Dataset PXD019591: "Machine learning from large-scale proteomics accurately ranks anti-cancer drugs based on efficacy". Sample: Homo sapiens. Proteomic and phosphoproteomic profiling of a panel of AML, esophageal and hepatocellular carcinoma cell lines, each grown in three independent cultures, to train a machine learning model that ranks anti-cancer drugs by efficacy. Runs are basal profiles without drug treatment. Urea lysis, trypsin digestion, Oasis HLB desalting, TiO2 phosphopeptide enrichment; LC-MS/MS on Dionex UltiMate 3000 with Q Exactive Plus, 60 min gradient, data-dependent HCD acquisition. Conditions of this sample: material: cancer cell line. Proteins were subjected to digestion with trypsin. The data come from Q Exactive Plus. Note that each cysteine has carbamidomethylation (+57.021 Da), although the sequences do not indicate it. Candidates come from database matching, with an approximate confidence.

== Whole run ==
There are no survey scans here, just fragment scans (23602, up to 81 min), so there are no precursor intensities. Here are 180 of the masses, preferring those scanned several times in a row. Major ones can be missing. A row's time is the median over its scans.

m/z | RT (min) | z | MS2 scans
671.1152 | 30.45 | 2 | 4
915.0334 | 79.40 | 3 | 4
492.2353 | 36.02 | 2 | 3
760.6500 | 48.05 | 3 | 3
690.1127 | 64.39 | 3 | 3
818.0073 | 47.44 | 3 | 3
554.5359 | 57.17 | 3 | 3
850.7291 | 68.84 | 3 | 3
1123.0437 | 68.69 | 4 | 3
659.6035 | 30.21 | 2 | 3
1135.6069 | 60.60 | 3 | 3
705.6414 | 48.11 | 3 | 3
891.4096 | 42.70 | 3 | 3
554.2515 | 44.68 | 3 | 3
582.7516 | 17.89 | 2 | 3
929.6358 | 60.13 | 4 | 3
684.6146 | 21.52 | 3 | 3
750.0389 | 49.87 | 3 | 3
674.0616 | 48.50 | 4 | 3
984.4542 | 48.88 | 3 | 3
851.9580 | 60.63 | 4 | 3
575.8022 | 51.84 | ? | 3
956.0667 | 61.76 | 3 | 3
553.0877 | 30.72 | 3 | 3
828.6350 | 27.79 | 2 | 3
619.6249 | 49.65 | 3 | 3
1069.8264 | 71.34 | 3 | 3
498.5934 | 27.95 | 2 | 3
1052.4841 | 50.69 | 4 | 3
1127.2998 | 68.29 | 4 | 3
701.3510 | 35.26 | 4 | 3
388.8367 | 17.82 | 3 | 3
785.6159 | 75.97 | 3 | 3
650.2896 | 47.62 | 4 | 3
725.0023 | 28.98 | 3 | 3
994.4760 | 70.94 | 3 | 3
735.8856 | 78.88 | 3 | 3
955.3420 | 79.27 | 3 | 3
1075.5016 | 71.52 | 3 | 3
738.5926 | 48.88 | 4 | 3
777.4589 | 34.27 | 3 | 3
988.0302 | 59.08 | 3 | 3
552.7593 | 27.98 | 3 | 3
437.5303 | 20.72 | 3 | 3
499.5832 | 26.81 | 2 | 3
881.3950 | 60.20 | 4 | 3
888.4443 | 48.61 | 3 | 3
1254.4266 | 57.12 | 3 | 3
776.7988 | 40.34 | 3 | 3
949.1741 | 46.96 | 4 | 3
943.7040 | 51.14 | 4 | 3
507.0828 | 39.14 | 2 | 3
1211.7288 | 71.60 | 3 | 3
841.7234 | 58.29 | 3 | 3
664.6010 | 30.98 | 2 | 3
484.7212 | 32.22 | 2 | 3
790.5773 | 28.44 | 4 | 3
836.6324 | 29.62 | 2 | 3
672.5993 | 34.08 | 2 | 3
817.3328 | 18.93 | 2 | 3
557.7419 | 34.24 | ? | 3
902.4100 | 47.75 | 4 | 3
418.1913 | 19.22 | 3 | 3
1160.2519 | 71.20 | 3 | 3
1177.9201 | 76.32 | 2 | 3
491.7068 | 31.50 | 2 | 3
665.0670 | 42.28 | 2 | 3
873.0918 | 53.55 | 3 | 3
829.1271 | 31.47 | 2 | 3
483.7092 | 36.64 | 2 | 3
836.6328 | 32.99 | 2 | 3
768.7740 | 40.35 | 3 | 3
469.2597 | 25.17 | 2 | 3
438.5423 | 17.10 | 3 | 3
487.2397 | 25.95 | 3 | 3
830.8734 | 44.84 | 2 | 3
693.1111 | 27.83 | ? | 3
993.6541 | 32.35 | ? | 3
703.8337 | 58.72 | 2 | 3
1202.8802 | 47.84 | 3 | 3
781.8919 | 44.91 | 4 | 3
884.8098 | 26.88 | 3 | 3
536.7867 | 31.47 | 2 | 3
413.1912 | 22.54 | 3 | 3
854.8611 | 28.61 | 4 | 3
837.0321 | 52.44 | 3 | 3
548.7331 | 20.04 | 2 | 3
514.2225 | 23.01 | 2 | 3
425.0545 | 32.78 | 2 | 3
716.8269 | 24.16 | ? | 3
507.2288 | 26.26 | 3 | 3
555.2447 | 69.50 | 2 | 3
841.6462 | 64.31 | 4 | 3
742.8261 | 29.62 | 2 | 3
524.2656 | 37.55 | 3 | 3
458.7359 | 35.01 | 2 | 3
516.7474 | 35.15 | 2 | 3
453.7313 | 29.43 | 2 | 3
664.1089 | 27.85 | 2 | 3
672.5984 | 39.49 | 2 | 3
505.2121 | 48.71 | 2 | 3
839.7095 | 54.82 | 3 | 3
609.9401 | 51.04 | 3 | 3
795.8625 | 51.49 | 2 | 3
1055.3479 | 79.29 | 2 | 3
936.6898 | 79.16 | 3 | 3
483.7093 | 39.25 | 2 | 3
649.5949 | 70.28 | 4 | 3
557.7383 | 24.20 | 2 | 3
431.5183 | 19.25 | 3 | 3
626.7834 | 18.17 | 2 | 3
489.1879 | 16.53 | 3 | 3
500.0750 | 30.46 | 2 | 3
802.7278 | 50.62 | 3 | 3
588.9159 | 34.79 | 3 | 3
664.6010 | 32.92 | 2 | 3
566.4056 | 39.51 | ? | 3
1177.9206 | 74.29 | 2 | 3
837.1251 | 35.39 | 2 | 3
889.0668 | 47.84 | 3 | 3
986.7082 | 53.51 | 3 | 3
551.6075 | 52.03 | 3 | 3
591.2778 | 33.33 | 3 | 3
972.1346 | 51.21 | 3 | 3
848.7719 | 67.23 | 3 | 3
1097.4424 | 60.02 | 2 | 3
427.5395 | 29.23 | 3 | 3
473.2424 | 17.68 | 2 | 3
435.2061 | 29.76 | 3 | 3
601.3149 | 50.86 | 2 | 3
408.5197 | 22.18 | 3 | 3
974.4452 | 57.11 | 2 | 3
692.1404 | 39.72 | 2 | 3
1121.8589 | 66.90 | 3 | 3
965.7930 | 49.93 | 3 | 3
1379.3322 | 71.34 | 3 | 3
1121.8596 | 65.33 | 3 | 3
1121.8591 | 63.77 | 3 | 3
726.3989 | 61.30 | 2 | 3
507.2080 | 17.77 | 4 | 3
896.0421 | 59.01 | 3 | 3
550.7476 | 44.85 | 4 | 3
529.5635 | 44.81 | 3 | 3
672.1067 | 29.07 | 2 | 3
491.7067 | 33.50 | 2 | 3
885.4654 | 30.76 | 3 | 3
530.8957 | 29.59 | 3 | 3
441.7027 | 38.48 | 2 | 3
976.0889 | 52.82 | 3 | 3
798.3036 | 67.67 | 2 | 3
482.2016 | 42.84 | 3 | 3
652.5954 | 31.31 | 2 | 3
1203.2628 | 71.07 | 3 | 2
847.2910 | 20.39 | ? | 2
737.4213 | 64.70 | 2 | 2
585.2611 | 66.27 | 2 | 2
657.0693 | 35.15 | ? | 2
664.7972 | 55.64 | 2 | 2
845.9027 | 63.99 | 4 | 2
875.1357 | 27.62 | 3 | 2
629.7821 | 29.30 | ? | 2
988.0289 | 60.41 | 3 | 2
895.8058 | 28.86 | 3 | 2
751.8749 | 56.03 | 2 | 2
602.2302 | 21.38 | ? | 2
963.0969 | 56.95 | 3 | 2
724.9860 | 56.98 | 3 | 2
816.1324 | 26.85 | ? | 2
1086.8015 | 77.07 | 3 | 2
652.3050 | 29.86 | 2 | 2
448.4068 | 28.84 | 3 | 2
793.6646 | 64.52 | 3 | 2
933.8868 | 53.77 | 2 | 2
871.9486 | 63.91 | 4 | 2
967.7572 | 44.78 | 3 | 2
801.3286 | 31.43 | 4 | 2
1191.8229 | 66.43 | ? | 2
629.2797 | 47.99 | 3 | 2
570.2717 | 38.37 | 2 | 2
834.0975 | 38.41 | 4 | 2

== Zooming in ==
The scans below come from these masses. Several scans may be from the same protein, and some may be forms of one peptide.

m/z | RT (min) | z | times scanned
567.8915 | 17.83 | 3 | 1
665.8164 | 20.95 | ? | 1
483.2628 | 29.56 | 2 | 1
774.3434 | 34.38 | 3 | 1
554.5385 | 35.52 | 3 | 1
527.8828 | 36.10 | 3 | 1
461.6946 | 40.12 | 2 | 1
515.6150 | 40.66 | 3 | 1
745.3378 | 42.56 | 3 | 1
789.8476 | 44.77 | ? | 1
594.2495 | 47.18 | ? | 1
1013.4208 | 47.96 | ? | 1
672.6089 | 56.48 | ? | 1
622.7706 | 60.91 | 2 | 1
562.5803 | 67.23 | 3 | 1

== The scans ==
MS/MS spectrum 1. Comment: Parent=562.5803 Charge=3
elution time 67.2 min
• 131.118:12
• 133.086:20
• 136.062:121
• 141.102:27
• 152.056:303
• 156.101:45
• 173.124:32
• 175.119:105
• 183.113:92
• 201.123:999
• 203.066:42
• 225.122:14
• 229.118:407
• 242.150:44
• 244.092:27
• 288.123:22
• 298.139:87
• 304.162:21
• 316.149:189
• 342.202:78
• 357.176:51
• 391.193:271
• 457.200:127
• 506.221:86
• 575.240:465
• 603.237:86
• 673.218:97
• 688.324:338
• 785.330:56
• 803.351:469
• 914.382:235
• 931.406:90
Putative peptide: DLLSDLQDIS(+79.97)DSER, probability 0.99
Peak labels:
  175.119 y1
  304.162 y2
  391.193 y3
  506.221 y4
  673.218 y5
  229.118 b2
  342.202 b3
  575.240 y5-98
  288.123 y5-98(2+)
  688.324 y6-98
  803.351 y7-98
  931.406 y8-98
  201.123 a2
  203.066 SD internal
  242.150 LQ internal
  244.092 QD internal
  298.139 LSD-18 internal
  316.149 LSD internal
  357.176 DLQ internal

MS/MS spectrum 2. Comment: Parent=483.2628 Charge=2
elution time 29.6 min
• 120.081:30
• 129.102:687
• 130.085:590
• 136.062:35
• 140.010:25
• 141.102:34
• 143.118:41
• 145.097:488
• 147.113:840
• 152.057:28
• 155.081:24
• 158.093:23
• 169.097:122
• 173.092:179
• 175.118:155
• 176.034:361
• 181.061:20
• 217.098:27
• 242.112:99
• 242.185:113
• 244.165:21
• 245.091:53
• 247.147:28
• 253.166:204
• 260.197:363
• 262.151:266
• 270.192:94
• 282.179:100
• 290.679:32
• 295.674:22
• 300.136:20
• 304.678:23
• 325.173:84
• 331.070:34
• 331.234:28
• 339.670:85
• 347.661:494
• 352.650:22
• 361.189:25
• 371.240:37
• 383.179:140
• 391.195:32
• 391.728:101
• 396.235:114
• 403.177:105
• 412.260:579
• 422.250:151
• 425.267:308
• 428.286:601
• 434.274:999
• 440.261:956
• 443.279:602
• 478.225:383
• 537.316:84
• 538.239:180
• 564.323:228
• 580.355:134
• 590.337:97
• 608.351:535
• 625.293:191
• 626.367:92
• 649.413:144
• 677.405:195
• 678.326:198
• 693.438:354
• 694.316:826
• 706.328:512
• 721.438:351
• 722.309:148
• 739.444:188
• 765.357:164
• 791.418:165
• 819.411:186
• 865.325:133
Putative peptide: LRTS(+79.97)PALK, probability 0.98
Peak labels:
  147.113 y1
  260.197 y2
  331.234 y3
  428.286 y4
  270.192 b2
  371.240 b3
  538.239 b4
  706.328 b6
  819.411 b7
  129.102 y1-18
  130.085 y1-17
  242.185 y2-18
  678.326 y6-18
  253.166 b2-17
  440.261 b4-98
  537.316 b5-98
  608.351 b6-98
  304.678 b6-98(2+)
  721.438 b7-98
  791.418 a7
  434.274 precursor-98(2+)
  141.102 PA-28 internal
  169.097 PA internal
  282.179 PAL internal

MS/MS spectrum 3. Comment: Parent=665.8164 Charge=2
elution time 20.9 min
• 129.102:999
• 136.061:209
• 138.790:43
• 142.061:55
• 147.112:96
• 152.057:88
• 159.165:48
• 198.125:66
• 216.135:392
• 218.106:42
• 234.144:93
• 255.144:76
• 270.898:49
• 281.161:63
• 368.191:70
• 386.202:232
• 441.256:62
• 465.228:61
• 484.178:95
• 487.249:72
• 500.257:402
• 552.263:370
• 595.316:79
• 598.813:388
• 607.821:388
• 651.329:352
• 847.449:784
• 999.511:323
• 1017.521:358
Putative peptide: SKTS(+79.97)PVVSGSSSK, probability 0.80; alternatively SKT(+79.97)SPVVSGSSSK, probability 0.20
The peaks do not settle the modification site.
Peak labels (first sequence):
  147.112 y1
  234.144 y2
  465.228 y5
  552.263 y6
  651.329 y7
  847.449 y9
  216.135 b2
  484.178 b4
  129.102 y1-18
  1017.521 y11-98
  198.125 b2-18
  386.202 b4-98
  999.511 b11-98
  500.257 b11-98(2+)

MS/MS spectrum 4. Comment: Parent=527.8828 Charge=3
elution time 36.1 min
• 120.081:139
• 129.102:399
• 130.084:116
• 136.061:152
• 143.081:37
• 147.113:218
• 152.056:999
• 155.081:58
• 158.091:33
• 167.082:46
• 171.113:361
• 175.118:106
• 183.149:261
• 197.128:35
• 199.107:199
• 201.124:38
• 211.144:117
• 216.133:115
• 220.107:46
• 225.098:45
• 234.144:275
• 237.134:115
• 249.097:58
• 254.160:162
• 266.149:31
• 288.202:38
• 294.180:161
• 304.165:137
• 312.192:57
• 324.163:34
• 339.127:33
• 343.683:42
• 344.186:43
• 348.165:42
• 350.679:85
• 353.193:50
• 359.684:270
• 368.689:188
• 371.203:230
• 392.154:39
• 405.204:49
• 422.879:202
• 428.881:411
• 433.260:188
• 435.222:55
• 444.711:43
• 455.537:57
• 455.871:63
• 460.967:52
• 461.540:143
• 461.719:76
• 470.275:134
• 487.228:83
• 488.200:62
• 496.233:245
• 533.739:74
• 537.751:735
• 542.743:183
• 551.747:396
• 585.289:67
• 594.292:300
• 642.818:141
Putative peptide: TPLT(+79.97)S(+79.97)ADEHVHSK, probability 0.70; alternatively T(+79.97)PLTS(+79.97)ADEHVHSK, probability 0.25
The peaks do not settle the modification site.
Peak labels (first sequence):
  147.113 y1
  234.144 y2
  371.203 y3
  470.275 y4
  304.165 y5(2+)
  368.689 y6(2+)
  461.719 y8(2+)
  199.107 b2
  312.192 b3
  129.102 y1-18
  130.084 y1-17
  216.133 y2-18
  353.193 y3-18
  359.684 y6-18(2+)
  496.233 y9-98(2+)
  294.180 b3-18
  171.113 a2

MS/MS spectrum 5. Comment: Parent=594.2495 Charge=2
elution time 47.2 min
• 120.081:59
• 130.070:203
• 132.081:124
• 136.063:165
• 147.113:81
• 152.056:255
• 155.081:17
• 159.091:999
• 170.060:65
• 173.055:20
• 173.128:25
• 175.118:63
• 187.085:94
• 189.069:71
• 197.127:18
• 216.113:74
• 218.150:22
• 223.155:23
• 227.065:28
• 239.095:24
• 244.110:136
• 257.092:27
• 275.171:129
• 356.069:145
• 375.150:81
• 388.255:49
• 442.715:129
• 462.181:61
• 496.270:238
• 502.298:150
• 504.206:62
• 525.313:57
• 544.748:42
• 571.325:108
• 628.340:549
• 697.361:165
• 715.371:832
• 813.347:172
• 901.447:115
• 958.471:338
Putative peptide: MGWSGS(+79.97)GGLGAK, probability 0.99
Peak labels:
  147.113 y1
  218.150 y2
  275.171 y3
  388.255 y4
  502.298 y6
  813.347 y9
  189.069 b2
  375.150 b3
  462.181 b4
  628.340 y8-98
  715.371 y9-98
  901.447 y10-98
  958.471 y11-98
  159.091 imm W

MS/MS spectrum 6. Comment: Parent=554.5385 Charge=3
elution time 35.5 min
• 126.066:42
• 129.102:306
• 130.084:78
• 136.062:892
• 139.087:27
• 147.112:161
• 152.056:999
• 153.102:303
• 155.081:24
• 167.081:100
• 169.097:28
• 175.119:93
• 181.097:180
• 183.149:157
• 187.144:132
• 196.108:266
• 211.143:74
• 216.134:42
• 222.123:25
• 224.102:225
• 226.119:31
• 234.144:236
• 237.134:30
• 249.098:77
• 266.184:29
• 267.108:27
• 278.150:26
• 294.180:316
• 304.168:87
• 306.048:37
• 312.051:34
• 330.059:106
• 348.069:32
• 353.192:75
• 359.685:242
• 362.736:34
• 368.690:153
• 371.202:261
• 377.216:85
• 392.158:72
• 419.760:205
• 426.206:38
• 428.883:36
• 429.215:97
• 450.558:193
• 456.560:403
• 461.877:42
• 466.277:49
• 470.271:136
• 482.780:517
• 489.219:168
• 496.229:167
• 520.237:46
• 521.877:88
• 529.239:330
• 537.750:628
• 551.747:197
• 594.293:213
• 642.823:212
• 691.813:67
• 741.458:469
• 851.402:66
Putative peptide: T(+79.97)PLT(+79.97)S(+79.97)ADEHVHSK, probability 0.98
Peak labels:
  147.112 y1
  234.144 y2
  371.202 y3
  470.271 y4
  304.168 y5(2+)
  368.690 y6(2+)
  851.402 y7
  426.206 y7(2+)
  392.158 b3
  129.102 y1-18
  130.084 y1-17
  216.134 y2-18
  353.192 y3-18
  359.685 y6-18(2+)
  496.229 y9-98(2+)
  691.813 y12-98(2+)
  181.097 b2-98
  294.180 b3-98
  521.877 precursor-98(3+)

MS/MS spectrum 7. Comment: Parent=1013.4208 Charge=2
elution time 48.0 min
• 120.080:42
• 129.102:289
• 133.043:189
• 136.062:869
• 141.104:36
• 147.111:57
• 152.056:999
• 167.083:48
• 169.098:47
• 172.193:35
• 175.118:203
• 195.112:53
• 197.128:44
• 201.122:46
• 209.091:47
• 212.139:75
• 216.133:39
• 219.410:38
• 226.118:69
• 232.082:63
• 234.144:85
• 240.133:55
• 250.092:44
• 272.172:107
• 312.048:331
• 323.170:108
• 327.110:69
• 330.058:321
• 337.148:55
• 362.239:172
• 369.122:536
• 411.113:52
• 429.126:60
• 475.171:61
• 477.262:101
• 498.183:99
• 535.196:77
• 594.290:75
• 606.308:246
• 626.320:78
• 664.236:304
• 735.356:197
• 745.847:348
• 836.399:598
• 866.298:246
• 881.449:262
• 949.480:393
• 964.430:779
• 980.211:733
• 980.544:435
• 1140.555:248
Putative peptide: (-17.03)-QPCPS(+79.97)ESDIITEEDKSK, probability 0.75; alternatively (-17.03)-QPCPSES(+79.97)DIITEEDKSK, probability 0.25
The peaks do not settle the modification site.
Peak labels (first sequence):
  147.111 y1
  234.144 y2
  362.239 y3
  477.262 y4
  606.308 y5
  735.356 y6
  836.399 y7
  949.480 y8
  209.091 b2
  369.122 b3
  129.102 y1-18
  216.133 y2-18
  535.196 b5-98
  664.236 b6-98
  866.298 b8-98
  964.430 precursor-98(2+)
  133.043 imm C(cam)

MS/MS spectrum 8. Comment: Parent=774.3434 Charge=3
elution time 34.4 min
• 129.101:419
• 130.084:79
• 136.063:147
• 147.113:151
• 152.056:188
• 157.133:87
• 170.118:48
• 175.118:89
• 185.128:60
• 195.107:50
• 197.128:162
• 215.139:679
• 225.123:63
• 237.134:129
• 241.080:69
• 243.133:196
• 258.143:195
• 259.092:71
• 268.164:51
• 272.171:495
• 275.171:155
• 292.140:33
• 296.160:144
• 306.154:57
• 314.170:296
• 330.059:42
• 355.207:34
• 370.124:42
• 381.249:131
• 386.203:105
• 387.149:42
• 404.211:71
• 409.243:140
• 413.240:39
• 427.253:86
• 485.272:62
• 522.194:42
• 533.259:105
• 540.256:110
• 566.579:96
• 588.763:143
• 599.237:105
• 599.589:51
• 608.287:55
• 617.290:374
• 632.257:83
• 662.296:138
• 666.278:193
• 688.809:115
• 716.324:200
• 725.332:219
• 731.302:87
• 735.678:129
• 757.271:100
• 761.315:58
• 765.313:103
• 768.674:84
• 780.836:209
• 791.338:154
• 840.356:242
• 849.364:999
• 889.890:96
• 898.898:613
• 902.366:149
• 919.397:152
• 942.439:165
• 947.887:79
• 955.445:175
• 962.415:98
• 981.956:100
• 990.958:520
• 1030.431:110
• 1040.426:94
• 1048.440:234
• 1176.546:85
Putative peptide: EIAIVHS(+79.97)DAEKEQEEEEQK, probability 0.99
Peak labels:
  147.113 y1
  275.171 y2
  404.211 y3
  533.259 y4
  662.296 y5
  791.338 y6
  919.397 y7
  1048.440 y8
  1176.546 y9
  688.809 y11(2+)
  947.887 y15(2+)
  243.133 b2
  314.170 b3
  427.253 b4
  129.101 y1-18
  130.084 y1-17
  258.143 y2-17
  386.203 y3-18
  902.366 y7-17
  1030.431 y8-18
  780.836 y13-98(2+)
  849.364 y14-98(2+)
  898.898 y15-98(2+)
  955.445 y16-98(2+)
  990.958 y17-98(2+)
  225.123 b2-18
  296.160 b3-18
  409.243 b4-18
  215.139 a2
  768.674 precursor-17(3+)
  157.133 IA-28 internal
  185.128 IA internal
  237.134 VH internal
  241.080 EE-18 internal
  259.092 EE internal
  387.149 EQE internal

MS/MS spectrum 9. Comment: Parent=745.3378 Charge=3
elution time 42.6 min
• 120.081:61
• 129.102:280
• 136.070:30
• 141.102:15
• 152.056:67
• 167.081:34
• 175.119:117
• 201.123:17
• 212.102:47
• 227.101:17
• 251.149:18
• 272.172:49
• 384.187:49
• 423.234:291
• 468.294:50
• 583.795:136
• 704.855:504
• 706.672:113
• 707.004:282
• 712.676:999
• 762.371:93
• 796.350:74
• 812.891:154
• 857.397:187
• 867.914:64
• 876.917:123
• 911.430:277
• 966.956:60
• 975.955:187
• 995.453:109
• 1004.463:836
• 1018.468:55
Putative peptide: KGES(+79.97)QTDIEITREEDFTR, probability 0.98
Peak labels:
  175.119 y1
  423.234 y3
  796.350 y6
  583.795 y9(2+)
  704.855 y11(2+)
  762.371 y12(2+)
  812.891 y13(2+)
  876.917 y14(2+)
  867.914 y14-18(2+)
  911.430 y15-98(2+)
  975.955 y16-98(2+)
  1004.463 y17-98(2+)
  384.187 b4-98
  857.397 b15-98(2+)
  712.676 precursor-98(3+)
  120.081 imm F

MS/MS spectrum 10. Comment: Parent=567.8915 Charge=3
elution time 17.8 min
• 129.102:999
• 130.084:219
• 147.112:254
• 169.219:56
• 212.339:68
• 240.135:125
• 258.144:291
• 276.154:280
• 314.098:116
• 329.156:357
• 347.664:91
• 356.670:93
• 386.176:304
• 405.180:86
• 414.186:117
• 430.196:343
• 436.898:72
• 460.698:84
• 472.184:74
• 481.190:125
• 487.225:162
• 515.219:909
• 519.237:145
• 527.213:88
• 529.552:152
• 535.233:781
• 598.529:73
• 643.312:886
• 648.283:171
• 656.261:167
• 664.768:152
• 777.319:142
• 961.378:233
Putative peptide: RGDGEKS(+79.97)DEENEEK, probability 0.99
Peak labels:
  147.112 y1
  276.154 y2
  519.237 y4
  648.283 y5
  777.319 y6
  329.156 b3
  386.176 b4
  515.219 b5
  643.312 b6
  129.102 y1-18
  130.084 y1-17
  258.144 y2-18
  961.378 y8-98
  481.190 y8-98(2+)
  356.670 b7-98(2+)
  414.186 b8-98(2+)
  664.768 b12-98(2+)
  487.225 a5
  535.233 precursor-98(3+)

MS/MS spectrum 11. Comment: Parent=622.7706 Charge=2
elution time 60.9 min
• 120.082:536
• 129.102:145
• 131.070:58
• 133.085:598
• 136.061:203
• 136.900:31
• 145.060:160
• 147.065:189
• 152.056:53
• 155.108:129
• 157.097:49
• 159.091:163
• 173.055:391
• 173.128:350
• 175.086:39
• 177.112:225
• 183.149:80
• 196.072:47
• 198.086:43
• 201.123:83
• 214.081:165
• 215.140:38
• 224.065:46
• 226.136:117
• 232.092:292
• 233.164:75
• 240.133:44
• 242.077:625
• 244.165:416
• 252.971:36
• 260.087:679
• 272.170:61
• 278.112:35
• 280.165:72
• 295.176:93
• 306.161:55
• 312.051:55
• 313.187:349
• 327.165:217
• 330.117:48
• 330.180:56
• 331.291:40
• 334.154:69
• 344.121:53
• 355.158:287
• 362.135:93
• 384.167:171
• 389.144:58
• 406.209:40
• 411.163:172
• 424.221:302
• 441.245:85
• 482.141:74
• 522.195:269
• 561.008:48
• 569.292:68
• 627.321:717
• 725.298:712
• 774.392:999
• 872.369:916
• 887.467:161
Putative peptide: DGSLFWQS(+79.97)PK, probability 0.99
Peak labels:
  244.165 y2
  411.163 y3
  725.298 y5
  872.369 y6
  173.055 b2
  260.087 b3
  129.102 y1-18
  313.187 y3-98
  441.245 y4-98
  522.195 y4-17
  627.321 y5-98
  774.392 y6-98
  242.077 b3-18
  355.158 b4-18
  145.060 a2
  232.092 a3
  173.128 SL-28 internal
  201.123 SL internal
  306.161 FW-28 internal
  334.154 FW internal
  482.141 WQS(+79.97) internal
  120.082 imm F
  159.091 imm W

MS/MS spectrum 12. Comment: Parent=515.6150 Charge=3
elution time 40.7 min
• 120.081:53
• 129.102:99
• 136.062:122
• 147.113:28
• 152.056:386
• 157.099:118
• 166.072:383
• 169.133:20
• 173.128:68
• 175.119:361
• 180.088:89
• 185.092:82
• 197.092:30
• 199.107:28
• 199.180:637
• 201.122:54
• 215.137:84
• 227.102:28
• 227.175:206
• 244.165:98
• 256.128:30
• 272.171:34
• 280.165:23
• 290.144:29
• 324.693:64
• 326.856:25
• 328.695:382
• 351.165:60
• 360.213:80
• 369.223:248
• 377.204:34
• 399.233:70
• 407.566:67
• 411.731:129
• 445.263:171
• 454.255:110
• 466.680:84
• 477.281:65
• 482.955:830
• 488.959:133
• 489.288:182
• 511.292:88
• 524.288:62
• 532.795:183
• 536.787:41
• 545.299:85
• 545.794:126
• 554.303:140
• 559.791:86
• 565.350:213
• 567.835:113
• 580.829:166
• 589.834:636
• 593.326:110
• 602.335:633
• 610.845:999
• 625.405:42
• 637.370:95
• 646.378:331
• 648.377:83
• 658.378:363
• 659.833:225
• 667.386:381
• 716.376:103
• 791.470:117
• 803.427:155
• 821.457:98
Putative peptide: LLLERPS(+79.97)PIRDR, probability 0.99
Peak labels:
  175.119 y1
  290.144 y2
  280.165 y4(2+)
  328.695 y5(2+)
  659.833 y10(2+)
  716.376 y11(2+)
  227.175 b2
  625.405 b5
  411.731 y7-98(2+)
  554.303 y9-98(2+)
  610.845 y10-98(2+)
  667.386 y11-98(2+)
  791.470 b7-98
  199.180 a2
  482.955 precursor-98(3+)
  399.233 LER internal

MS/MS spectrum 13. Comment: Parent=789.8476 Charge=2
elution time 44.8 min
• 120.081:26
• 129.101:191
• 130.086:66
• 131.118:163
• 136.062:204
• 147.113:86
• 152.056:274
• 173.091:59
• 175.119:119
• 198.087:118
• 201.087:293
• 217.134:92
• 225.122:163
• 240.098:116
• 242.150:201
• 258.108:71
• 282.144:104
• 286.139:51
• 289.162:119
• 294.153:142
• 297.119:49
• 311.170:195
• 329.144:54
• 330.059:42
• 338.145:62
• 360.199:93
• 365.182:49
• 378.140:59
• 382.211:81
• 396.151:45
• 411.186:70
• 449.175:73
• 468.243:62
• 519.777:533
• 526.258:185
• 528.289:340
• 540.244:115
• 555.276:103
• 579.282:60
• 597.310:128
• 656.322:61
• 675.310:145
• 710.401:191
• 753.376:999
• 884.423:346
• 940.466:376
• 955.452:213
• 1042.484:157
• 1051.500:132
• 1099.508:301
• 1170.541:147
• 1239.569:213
Putative peptide: LQS(+79.97)AGSAMPTSSSFK, probability 0.99
Peak labels:
  147.113 y1
  468.243 y4
  555.276 y5
  656.322 y6
  753.376 y7
  884.423 y8
  955.452 y9
  1042.484 y10
  1099.508 y11
  1170.541 y12
  242.150 b2
  129.101 y1-18
  130.086 y1-17
  1239.569 y13-98
  225.122 b2-17
  311.170 b3-98
  382.211 b4-98
  526.258 b6-98
  286.139 PTS internal
  120.081 imm F

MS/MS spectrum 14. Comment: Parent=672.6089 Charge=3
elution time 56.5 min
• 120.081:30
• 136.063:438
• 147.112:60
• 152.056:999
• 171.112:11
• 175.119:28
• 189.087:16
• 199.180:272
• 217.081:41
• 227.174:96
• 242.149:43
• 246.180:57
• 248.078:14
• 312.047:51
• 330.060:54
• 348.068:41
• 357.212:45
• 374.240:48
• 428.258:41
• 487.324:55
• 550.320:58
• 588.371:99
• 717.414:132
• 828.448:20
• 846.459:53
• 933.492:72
Putative peptide: IIYDS(+79.97)DS(+79.97)ESEETLQVK, probability 0.45; alternatively IIY(+79.97)DS(+79.97)DSESEETLQVK, probability 0.25; alternatively IIY(+79.97)DSDS(+79.97)ESEETLQVK, probability 0.20
The peaks do not settle the modification site.
Peak labels (first sequence):
  147.112 y1
  246.180 y2
  374.240 y3
  487.324 y4
  588.371 y5
  717.414 y6
  846.459 y7
  933.492 y8
  227.174 b2
  357.212 y3-17
  828.448 y7-18
  199.180 a2

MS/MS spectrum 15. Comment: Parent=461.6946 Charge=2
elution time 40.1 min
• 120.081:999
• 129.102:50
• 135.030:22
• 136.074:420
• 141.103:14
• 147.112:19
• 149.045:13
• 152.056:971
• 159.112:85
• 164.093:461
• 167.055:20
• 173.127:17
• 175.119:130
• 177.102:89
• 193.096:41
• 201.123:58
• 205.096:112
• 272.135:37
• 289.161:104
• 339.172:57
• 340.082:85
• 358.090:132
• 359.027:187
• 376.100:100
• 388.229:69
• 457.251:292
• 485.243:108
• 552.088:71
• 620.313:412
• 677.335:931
Putative peptide: FGYS(+79.97)VNR, probability 0.95
Peak labels:
  175.119 y1
  289.161 y2
  388.229 y3
  205.096 b2
  272.135 y2-17
  457.251 y4-98
  620.313 y5-98
  677.335 y6-98
  339.172 y6-98(2+)
  177.102 a2
  120.081 imm F
  136.074 imm Y

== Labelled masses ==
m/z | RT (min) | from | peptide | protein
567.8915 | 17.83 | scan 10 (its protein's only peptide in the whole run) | RGDGEKS(+79.97)DEENEEK | POLR3G (rests on one peptide)
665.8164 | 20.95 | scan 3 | SKTS(+79.97)PVVSGSSSK (site uncertain) | CEP170
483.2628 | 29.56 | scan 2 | LRTS(+79.97)PALK | CEP170
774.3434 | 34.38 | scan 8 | EIAIVHS(+79.97)DAEKEQEEEEQK | PNN
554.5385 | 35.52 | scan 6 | T(+79.97)PLT(+79.97)S(+79.97)ADEHVHSK | CEP170
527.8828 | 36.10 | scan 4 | TPLT(+79.97)S(+79.97)ADEHVHSK (site uncertain) | CEP170
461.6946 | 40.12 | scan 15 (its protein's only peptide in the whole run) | FGYS(+79.97)VNR | NOP16 (rests on one peptide)
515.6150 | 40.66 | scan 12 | LLLERPS(+79.97)PIRDR | RBM15
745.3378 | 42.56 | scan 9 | KGES(+79.97)QTDIEITREEDFTR | CCT3
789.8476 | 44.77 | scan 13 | LQS(+79.97)AGSAMPTSSSFK | CEP170
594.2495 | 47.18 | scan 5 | MGWSGS(+79.97)GGLGAK | CHERP
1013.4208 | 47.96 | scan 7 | (-17.03)-QPCPS(+79.97)ESDIITEEDKSK (site uncertain) | PSIP1
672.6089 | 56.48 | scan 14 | IIYDS(+79.97)DS(+79.97)ESEETLQVK (site uncertain) | RFC1
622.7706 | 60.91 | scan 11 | DGSLFWQS(+79.97)PK | UBA6
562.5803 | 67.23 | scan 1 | DLLSDLQDIS(+79.97)DSER | CDK11A (or a close relative)

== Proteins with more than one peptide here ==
- Scans 2, 3, 4, 6 and 13: 4 peptides of Centrosomal protein of 170 kDa (CEP170, Q5SW79). These scans cover residues 1055-1067, 1076-1088, 1257-1264 and 1268-1282 of its 1584 residues.